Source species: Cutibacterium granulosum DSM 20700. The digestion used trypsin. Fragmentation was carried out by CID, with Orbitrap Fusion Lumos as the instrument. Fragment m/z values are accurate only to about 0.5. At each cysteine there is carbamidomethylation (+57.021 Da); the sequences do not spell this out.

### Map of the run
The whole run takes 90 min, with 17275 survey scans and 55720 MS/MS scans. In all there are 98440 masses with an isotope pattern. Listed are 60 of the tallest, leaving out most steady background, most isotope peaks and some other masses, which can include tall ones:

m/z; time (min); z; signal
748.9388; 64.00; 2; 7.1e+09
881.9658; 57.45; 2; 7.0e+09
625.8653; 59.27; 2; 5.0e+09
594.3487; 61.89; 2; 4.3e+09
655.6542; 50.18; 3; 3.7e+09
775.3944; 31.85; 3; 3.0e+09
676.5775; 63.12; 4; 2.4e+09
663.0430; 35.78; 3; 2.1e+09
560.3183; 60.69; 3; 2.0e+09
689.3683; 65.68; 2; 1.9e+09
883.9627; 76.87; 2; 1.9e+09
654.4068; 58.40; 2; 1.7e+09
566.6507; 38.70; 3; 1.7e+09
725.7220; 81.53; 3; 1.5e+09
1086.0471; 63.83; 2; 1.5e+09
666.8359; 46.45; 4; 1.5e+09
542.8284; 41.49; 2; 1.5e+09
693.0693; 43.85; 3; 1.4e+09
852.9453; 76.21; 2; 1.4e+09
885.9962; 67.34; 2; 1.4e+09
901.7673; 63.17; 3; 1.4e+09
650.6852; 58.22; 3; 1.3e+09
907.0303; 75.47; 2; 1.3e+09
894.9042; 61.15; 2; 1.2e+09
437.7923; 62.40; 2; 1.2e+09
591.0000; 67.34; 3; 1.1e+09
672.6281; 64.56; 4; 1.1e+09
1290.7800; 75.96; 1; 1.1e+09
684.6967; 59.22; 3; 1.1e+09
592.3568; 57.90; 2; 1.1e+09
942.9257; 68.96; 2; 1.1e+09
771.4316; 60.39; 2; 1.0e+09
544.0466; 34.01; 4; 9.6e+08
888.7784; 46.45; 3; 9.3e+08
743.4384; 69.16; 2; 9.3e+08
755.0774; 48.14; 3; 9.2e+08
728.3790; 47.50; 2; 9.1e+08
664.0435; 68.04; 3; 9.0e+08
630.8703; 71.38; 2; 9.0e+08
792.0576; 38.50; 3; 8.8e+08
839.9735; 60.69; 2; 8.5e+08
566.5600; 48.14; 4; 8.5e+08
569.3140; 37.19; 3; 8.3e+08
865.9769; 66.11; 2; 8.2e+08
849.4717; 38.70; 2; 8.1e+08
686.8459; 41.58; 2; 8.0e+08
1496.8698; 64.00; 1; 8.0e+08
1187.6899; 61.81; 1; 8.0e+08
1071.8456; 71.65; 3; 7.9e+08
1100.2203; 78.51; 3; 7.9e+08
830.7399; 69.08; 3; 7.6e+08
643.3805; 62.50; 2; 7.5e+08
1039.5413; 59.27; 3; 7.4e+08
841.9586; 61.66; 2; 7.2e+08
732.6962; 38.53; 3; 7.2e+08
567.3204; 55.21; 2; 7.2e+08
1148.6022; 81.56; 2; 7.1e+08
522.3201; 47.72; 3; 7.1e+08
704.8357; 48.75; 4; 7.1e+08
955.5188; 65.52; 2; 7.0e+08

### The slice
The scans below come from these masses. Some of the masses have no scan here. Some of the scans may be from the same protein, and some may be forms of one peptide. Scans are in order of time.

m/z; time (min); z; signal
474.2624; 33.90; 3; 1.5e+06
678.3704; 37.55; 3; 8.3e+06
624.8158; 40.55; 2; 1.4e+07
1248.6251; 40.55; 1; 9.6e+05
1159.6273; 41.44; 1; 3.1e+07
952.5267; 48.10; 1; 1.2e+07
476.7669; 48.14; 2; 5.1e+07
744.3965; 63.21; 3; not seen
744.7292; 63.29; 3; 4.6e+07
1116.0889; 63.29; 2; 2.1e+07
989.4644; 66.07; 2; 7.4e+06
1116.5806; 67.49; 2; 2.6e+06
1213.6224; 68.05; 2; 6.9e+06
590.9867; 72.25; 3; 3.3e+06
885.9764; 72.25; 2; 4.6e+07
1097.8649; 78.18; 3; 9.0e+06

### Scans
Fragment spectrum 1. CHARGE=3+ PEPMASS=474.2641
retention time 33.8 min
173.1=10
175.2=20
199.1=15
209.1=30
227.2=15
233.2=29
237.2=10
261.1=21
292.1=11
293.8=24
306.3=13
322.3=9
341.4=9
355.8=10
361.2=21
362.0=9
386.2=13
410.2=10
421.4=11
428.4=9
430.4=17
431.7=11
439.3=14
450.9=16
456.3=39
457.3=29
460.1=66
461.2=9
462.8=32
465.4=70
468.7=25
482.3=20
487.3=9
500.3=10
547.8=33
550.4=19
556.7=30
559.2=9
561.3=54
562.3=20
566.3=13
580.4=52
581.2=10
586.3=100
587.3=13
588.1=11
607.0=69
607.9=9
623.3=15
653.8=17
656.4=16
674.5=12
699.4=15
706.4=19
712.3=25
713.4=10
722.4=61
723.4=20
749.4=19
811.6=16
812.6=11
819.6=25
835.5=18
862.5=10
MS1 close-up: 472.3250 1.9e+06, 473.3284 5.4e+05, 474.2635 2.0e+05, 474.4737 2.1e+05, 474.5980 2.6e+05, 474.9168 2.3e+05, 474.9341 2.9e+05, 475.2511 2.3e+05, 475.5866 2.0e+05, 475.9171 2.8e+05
Candidates:
  AHLEN[Deamidated]GVLPWKR	secure
From: Valine--tRNA ligase (valS, A0A9X5LTV8)
Peaks accounted for: 175.2 [y(1)] | 586.3 [y(4)] | 699.4 [y(5)] | 428.4 [y(7)²⁺] | 550.4 [y(9)²⁺] | 607.0 [y(10)²⁺] | 209.1 [b(2)] | 322.3 [b(3)] | 566.3 [b(5)] | 623.3 [b(6)] | 722.4 [b(7)] | 835.5 [b(8)] | 587.3 [y(4) 13C] | 723.4 [b(7) 13C]

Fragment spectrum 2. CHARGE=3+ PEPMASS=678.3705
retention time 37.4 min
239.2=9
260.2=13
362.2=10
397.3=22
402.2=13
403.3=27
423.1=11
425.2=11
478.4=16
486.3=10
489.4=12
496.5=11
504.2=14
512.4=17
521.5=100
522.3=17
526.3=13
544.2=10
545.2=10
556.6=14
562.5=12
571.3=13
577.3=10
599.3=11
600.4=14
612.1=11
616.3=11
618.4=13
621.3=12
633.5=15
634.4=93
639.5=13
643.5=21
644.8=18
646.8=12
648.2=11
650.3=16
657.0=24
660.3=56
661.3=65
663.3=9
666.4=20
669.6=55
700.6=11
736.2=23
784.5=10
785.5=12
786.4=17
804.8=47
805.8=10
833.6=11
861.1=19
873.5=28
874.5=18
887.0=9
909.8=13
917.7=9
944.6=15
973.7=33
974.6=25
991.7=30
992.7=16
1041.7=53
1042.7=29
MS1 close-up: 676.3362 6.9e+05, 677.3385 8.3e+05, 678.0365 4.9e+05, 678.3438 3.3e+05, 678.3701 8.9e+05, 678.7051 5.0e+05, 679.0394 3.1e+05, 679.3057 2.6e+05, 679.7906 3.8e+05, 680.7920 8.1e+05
Candidates:
  TPILHATVSAPASM[Oxidation]IEHLK with an M+1 precursor	secure
From: Valine--tRNA ligase (valS, A0A9X5LTV8)
Peaks accounted for: 260.2 [y(2)] | 397.3 [y(3)] | 526.3 [y(4)] | 639.5 [y(5)] | 786.4 [y(6)] | 873.5 [y(7)] | 944.6 [y(8)] | 1041.7 [y(9)] | 521.5 [y(9)²⁺] | 600.4 [y(11)²⁺] | 650.3 [y(12)²⁺] | 700.6 [y(13)²⁺] | 736.2 [y(14)²⁺] | 804.8 [y(15)²⁺] | 861.1 [y(16)²⁺] | 917.7 [y(17)²⁺] | 425.2 [b(4)] | 562.5 [b(5)] | 633.5 [b(6)] | 833.6 [b(8)] | 991.7 [b(10)] | 496.5 [b(10)²⁺] | 545.2 [b(11)²⁺] | 887.0 [b(17)²⁺] | 973.7 [b(10)-H2O] | 874.5 [y(7) 13C] | 974.6 [b(10)-H2O 13C] | 992.7 [b(10) 13C] | 1042.7 [y(9) 13C]

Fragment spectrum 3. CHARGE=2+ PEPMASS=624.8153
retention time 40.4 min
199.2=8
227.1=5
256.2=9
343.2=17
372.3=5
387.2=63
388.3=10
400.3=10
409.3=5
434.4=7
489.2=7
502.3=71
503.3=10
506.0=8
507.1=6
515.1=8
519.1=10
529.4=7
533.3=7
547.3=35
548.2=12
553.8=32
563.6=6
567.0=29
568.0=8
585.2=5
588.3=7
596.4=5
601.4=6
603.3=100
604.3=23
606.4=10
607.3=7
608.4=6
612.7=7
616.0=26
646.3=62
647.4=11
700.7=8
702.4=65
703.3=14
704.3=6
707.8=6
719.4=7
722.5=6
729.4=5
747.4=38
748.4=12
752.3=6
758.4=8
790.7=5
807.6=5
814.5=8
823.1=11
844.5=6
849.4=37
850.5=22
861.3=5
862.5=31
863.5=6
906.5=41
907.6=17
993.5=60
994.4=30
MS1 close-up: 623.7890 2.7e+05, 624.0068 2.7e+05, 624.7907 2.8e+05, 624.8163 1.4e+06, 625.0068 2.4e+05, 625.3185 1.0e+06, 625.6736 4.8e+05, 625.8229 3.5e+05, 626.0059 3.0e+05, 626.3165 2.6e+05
Candidates:
  AAISGFVTDPDR	secure
From: Valine--tRNA ligase (valS, A0A9X5LTV8)
Peaks accounted for: 387.2 [y(3)] | 502.3 [y(4)] | 603.3 [y(5)] | 702.4 [y(6)] | 849.4 [y(7)] | 906.5 [y(8)] | 993.5 [y(9)] | 553.8 [y(10)²⁺] | 256.2 [b(3)] | 343.2 [b(4)] | 400.3 [b(5)] | 547.3 [b(6)] | 646.3 [b(7)] | 747.4 [b(8)] | 862.5 [b(9)] | 585.2 [y(5)-H2O] | 529.4 [b(6)-H2O] | 729.4 [b(8)-H2O] | 844.5 [b(9)-H2O] | 372.3 [a(5)] | 719.4 [a(8)] | 616.0 [parent-H2O²⁺] | 388.3 [y(3) 13C] | 503.3 [y(4) 13C] | 548.2 [b(6) 13C] | 604.3 [y(5) 13C] | 647.4 [b(7) 13C] | 703.3 [y(6) 13C] | 748.4 [b(8) 13C] | 850.5 [y(7) 13C] | 863.5 [b(9) 13C] | 907.6 [y(8) 13C] | 994.4 [y(9) 13C]

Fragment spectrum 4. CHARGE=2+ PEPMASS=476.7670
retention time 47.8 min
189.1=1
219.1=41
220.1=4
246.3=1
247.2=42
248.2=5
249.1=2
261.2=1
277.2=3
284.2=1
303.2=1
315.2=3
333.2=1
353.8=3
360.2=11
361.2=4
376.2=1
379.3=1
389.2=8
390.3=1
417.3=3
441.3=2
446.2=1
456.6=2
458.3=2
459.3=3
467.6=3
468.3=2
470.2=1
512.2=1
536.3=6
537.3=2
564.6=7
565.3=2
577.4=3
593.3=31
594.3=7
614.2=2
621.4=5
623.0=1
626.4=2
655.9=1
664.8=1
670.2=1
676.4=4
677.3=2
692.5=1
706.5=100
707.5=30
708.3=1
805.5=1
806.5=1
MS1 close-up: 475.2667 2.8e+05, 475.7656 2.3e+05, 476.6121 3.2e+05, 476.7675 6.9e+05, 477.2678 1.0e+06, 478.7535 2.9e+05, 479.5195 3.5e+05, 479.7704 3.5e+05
Candidates:
  FVLGFGAGGK	secure
From: Valine--tRNA ligase (valS, A0A9X5LTV8)
Peaks accounted for: 389.2 [y(5)] | 593.3 [y(7)] | 706.5 [y(8)] | 353.8 [y(8)²⁺] | 247.2 [b(2)] | 360.2 [b(3)] | 417.3 [b(4)] | 621.4 [b(6)] | 315.2 [y(4)-NH3] | 219.1 [a(2)] | 390.3 [y(5) 13C] | 594.3 [y(7) 13C] | 707.5 [y(8) 13C]

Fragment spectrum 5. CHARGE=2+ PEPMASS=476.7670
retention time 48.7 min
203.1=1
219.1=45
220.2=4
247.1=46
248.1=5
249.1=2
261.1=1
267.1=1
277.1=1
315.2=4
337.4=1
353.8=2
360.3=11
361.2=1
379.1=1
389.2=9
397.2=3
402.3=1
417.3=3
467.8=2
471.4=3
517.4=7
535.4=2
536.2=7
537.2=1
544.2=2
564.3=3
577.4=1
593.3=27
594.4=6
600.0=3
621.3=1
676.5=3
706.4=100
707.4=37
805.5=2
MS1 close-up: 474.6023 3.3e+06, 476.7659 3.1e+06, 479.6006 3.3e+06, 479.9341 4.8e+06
The same precursor as scan 4. Shared peaks include that scan's b(2), b(3), b(4), y(5), y(7) and y(8).
Candidates:
  FVLGFGAGGK	secure
From: Valine--tRNA ligase (valS, A0A9X5LTV8)
Peaks accounted for: 389.2 [y(5)] | 536.2 [y(6)] | 593.3 [y(7)] | 706.4 [y(8)] | 247.1 [b(2)] | 360.3 [b(3)] | 417.3 [b(4)] | 564.3 [b(5)] | 315.2 [y(4)-NH3] | 219.1 [a(2)] | 467.8 [parent-H2O²⁺] | 361.2 [b(3) 13C] | 537.2 [y(6) 13C] | 594.4 [y(7) 13C] | 707.4 [y(8) 13C]

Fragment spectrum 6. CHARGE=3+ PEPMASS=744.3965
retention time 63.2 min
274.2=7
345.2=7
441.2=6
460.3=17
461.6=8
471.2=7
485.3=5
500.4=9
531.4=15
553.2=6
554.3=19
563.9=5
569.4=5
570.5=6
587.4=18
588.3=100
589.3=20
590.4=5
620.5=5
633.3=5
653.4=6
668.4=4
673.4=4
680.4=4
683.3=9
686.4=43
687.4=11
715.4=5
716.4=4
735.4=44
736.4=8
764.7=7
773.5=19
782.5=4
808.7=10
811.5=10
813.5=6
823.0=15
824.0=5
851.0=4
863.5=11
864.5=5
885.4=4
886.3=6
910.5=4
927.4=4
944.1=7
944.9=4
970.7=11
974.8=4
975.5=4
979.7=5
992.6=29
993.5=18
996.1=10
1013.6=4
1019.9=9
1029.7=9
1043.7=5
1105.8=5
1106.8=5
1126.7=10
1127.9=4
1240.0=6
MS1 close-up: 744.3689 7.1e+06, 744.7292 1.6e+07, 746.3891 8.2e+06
Candidates:
  SKGNTVVPTEIIEQFGADAVR	secure
From: Valine--tRNA ligase (valS, A0A9X5LTV8)
Peaks accounted for: 274.2 [y(2)] | 460.3 [y(4)] | 531.4 [y(5)] | 588.3 [y(6)] | 735.4 [y(7)] | 863.5 [y(8)] | 992.6 [y(9)] | 773.5 [y(14)²⁺] | 587.4 [b(6)] | 686.4 [b(7)] | 1013.6 [b(10)] | 1126.7 [b(11)] | 563.9 [b(11)²⁺] | 620.5 [b(12)²⁺] | 851.0 [b(16)²⁺] | 944.1 [b(18)²⁺] | 979.7 [b(19)²⁺] | 569.4 [b(6)-H2O] | 668.4 [b(7)-H2O] | 970.7 [b(19)-H2O²⁺] | 589.3 [y(6) 13C] | 687.4 [b(7) 13C] | 736.4 [y(7) 13C] | 864.5 [y(8) 13C] | 993.5 [y(9) 13C] | 1127.9 [b(11) 13C]

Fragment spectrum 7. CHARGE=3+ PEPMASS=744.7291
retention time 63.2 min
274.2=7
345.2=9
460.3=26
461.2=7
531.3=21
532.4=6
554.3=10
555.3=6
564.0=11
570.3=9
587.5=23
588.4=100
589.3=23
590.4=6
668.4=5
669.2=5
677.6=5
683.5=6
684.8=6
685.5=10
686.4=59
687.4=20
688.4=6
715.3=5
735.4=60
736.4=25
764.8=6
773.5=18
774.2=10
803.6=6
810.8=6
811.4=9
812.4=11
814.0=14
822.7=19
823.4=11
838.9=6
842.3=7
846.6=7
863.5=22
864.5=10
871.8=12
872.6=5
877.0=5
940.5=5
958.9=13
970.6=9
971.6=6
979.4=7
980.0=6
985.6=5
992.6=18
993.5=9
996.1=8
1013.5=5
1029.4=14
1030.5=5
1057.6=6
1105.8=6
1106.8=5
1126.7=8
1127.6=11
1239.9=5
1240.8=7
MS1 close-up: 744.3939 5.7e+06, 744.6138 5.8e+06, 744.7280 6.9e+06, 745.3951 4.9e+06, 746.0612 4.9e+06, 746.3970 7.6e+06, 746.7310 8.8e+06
Candidates:
  SKGNTVVPTEIIEQFGADAVR with an M+1 precursor	secure
From: Valine--tRNA ligase (valS, A0A9X5LTV8)
Peaks accounted for: 274.2 [y(2)] | 345.2 [y(3)] | 460.3 [y(4)] | 531.3 [y(5)] | 588.4 [y(6)] | 735.4 [y(7)] | 863.5 [y(8)] | 992.6 [y(9)] | 773.5 [y(14)²⁺] | 587.5 [b(6)] | 686.4 [b(7)] | 1013.5 [b(10)] | 1126.7 [b(11)] | 564.0 [b(11)²⁺] | 822.7 [b(15)²⁺] | 1029.4 [b(20)²⁺] | 668.4 [b(7)-H2O] | 970.6 [b(19)-H2O²⁺] | 570.3 [b(6)-NH3 or y(6)-H2O] | 461.2 [y(4) 13C] | 532.4 [y(5) 13C] | 589.3 [y(6) 13C] | 687.4 [b(7) 13C] | 736.4 [y(7) 13C] | 864.5 [y(8) 13C] | 993.5 [y(9) 13C]

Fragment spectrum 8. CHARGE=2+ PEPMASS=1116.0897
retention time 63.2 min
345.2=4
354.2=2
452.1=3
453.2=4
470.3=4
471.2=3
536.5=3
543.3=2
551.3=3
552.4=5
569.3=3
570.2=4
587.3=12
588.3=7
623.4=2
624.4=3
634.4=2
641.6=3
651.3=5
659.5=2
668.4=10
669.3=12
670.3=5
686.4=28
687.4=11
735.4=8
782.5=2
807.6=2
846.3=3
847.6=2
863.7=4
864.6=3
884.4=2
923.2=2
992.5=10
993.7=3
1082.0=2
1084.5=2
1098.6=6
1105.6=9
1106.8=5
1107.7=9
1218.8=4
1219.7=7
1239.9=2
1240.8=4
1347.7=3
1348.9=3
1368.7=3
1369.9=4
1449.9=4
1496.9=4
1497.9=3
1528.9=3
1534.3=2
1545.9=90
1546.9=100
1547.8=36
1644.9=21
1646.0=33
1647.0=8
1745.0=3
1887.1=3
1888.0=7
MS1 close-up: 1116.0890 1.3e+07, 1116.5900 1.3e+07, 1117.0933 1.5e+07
Same neutral mass as scan 6, in a different charge state and at about the same time. Shared peaks include that scan's b(6), b(7), y(7) and y(9).
Candidates:
  SKGNTVVPTEIIEQFGADAVR	secure
From: Valine--tRNA ligase (valS, A0A9X5LTV8)
Peaks accounted for: 345.2 [y(3)] | 735.4 [y(7)] | 992.5 [y(9)] | 1105.6 [y(10)] | 1347.7 [y(12)] | 1545.9 [y(14)] | 1644.9 [y(15)] | 923.2 [y(17)²⁺] | 587.3 [b(6)] | 686.4 [b(7)] | 884.4 [b(9)] | 1368.7 [b(13)] | 1496.9 [b(14)] | 1887.1 [b(18)] | 1528.9 [y(14)-NH3] | 470.3 [b(5)-H2O] | 569.3 [b(6)-H2O] | 668.4 [b(7)-H2O] | 669.3 [b(7)-NH3] | 1098.6 [a(11)] | 670.3 [b(7)-NH3 13C] | 687.4 [b(7) 13C] | 993.7 [y(9) 13C] | 1348.9 [y(12) 13C] | 1497.9 [b(14) 13C] | 1546.9 [y(14) 13C]

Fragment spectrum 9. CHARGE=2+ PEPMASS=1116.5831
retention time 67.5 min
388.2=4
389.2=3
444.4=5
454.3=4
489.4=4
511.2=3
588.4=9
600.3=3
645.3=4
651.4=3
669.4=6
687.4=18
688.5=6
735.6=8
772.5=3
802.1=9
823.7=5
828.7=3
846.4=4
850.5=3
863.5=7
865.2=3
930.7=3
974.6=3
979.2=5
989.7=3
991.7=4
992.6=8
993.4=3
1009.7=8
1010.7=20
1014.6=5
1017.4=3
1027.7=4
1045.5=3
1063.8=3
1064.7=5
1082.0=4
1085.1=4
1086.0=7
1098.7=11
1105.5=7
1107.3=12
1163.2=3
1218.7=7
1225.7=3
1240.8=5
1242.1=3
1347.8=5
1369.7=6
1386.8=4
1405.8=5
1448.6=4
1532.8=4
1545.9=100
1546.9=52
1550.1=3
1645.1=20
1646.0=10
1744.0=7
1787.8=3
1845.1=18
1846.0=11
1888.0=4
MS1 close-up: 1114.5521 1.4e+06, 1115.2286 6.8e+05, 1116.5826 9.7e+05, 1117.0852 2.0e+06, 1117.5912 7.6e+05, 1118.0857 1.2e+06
Against scan 8, this peptide measures about 0.99 Da heavier. Shared peaks include scan 8's y(9), y(12), y(14) and y(15).
Candidates:
  SKGN[Deamidated]TVVPTEIIEQFGADAVR	probable
From: Valine--tRNA ligase (valS, A0A9X5LTV8)
Peaks accounted for: 863.5 [y(8)] | 992.6 [y(9)] | 1218.7 [y(11)] | 1347.8 [y(12)] | 1545.9 [y(14)] | 1645.1 [y(15)] | 1744.0 [y(16)] | 1845.1 [y(17)] | 388.2 [b(4)] | 489.4 [b(5)] | 687.4 [b(7)] | 1014.6 [b(10)] | 1240.8 [b(12)] | 1369.7 [b(13)] | 1888.0 [b(18)] | 974.6 [y(9)-H2O] | 669.4 [b(7)-H2O] | 588.4 [y(6) or b(6)] | 1107.3 [parent-H2O²⁺] | 688.5 [b(7) 13C] | 993.4 [y(9) 13C] | 1546.9 [y(14) 13C] | 1646.0 [y(15) 13C] | 1846.0 [y(17) 13C]

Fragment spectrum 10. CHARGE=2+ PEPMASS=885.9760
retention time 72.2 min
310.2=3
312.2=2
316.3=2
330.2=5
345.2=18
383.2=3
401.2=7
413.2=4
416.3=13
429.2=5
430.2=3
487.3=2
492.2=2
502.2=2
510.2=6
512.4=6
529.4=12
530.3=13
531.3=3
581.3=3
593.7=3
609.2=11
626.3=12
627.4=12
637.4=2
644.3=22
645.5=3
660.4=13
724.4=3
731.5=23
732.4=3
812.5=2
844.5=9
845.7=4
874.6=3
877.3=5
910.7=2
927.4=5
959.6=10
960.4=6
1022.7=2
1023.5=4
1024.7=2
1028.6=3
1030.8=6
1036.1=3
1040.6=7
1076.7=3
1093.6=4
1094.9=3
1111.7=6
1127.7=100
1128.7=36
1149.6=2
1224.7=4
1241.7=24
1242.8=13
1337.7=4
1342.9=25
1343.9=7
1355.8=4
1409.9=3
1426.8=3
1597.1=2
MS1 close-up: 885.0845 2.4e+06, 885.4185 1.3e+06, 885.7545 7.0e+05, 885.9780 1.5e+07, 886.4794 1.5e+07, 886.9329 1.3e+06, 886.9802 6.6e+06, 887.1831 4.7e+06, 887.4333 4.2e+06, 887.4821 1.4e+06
Candidates:
  LTDVTNPADLAMLAGLR	secure
From: Valine--tRNA ligase (valS, A0A9X5LTV8)
Peaks accounted for: 345.2 [y(3)] | 416.3 [y(4)] | 529.4 [y(5)] | 660.4 [y(6)] | 731.5 [y(7)] | 844.5 [y(8)] | 959.6 [y(9)] | 1127.7 [y(11)] | 1241.7 [y(12)] | 1342.9 [y(13)] | 330.2 [b(3)] | 429.2 [b(4)] | 530.3 [b(5)] | 644.3 [b(6)] | 812.5 [b(8)] | 927.4 [b(9)] | 1040.6 [b(10)] | 1111.7 [b(11)] | 1355.8 [b(13)] | 1426.8 [b(14)] | 312.2 [b(3)-H2O] | 626.3 [b(6)-H2O] | 627.4 [b(6)-NH3] | 724.4 [b(7)-NH3] | 1023.5 [b(10)-NH3] | 1093.6 [b(11)-H2O] | 1337.7 [b(13)-H2O] | 401.2 [a(4)] | 531.3 [b(5) 13C] | 645.5 [b(6) 13C] | 732.4 [y(7) 13C] | 845.7 [y(8) 13C] | 1128.7 [y(11) 13C] | 1242.8 [y(12) 13C] | 1343.9 [y(13) 13C]

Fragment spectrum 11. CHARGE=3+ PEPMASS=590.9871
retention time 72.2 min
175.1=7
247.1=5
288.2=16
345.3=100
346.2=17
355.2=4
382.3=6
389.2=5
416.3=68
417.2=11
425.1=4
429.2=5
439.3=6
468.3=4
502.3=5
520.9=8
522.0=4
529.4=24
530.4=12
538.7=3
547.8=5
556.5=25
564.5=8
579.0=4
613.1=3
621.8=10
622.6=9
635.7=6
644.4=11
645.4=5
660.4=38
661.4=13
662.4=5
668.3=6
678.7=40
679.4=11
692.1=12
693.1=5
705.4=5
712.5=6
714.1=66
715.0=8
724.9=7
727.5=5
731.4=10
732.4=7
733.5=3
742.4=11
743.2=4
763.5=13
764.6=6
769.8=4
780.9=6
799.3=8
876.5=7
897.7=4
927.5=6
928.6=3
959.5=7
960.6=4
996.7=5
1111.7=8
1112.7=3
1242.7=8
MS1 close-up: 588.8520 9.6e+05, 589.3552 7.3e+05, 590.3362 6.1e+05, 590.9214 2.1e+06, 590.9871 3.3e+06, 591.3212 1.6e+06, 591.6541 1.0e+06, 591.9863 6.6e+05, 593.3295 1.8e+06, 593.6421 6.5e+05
Same neutral mass as scan 10, in a different charge state and at about the same time. Recurring here: that scan's b(9), b(11), y(3), y(4), y(5), y(6), y(7) and y(9).
Candidates:
  LTDVTNPADLAMLAGLR	secure
From: Valine--tRNA ligase (valS, A0A9X5LTV8)
Peaks accounted for: 175.1 [y(1)] | 288.2 [y(2)] | 345.3 [y(3)] | 416.3 [y(4)] | 529.4 [y(5)] | 660.4 [y(6)] | 731.4 [y(7)] | 959.5 [y(9)] | 564.5 [y(11)²⁺] | 429.2 [b(4)] | 644.4 [b(6)] | 927.5 [b(9)] | 520.9 [b(10)²⁺] | 1111.7 [b(11)] | 556.5 [b(11)²⁺] | 1242.7 [b(12)] | 678.7 [b(13)²⁺] | 714.1 [b(14)²⁺] | 742.4 [b(15)²⁺] | 621.8 [b(12)²⁺ or y(12)²⁺] | 417.2 [y(4) 13C] | 645.4 [b(6) 13C] | 661.4 [y(6) 13C] | 928.6 [b(9) 13C] | 960.6 [y(9) 13C] | 1112.7 [b(11) 13C]

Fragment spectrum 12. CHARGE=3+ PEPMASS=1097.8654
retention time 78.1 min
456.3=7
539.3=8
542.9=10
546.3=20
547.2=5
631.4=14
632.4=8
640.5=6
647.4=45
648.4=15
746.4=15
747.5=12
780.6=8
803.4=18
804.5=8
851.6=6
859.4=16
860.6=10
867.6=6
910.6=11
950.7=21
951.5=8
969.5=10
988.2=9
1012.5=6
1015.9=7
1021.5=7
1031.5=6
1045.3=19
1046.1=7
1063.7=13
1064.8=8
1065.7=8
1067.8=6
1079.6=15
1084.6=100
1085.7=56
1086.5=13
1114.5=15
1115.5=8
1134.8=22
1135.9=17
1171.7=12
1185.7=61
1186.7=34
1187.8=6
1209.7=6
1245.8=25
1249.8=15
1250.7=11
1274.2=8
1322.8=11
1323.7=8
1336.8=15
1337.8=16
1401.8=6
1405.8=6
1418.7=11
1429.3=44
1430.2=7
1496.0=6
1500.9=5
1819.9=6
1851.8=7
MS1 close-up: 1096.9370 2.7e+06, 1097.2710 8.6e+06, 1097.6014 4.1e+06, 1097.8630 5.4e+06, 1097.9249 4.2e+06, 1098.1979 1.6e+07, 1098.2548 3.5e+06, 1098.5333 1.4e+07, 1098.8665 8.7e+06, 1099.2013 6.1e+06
Candidates:
  GQAGGFIGDPDVMDTWATSSLTPQLVTGWQR	probable
From: Valine--tRNA ligase (valS, A0A9X5LTV8)
Peaks accounted for: 546.3 [y(4)] | 647.4 [y(5)] | 746.4 [y(6)] | 1084.6 [y(9)] | 542.9 [y(9)²⁺] | 1185.7 [y(10)] | 631.4 [b(7)] | 803.4 [b(9)] | 1114.5 [b(12)] | 1819.9 [b(18)] | 910.6 [b(18)²⁺] | 1045.3 [b(21)-H2O²⁺] | 547.2 [y(4) 13C] | 648.4 [y(5) 13C] | 804.5 [b(9) 13C] | 1085.7 [y(9) 13C] | 1115.5 [b(12) 13C] | 1186.7 [y(10) 13C]

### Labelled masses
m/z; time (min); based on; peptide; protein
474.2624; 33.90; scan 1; AHLEN[Deamidated]GVLPWKR; valS
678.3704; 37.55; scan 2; TPILHATVSAPASM[Oxidation]IEHLK with an M+1 precursor; valS
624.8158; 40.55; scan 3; AAISGFVTDPDR; valS
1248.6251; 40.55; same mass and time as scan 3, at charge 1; AAISGFVTDPDR; valS
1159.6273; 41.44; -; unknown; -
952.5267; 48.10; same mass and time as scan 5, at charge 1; FVLGFGAGGK; valS
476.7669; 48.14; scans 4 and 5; FVLGFGAGGK; valS
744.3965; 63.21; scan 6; SKGNTVVPTEIIEQFGADAVR; valS
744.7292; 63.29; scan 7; SKGNTVVPTEIIEQFGADAVR with an M+1 precursor; valS
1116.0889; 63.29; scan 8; SKGNTVVPTEIIEQFGADAVR; valS
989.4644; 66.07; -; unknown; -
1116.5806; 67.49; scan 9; SKGN[Deamidated]TVVPTEIIEQFGADAVR; valS
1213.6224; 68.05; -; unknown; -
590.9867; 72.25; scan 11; LTDVTNPADLAMLAGLR; valS
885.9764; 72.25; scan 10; LTDVTNPADLAMLAGLR; valS
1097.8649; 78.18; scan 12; GQAGGFIGDPDVMDTWATSSLTPQLVTGWQR; valS

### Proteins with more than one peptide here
- Scans 1, 2, 3, 4, 5, 6, 7, 8, 9, 10, 11 and 12: 7 peptides of Valine--tRNA ligase (valS, A0A9X5LTV8). These scans cover residues 503-533, 565-588, 594-614, 649-675 and 808-826 of its 864 residues.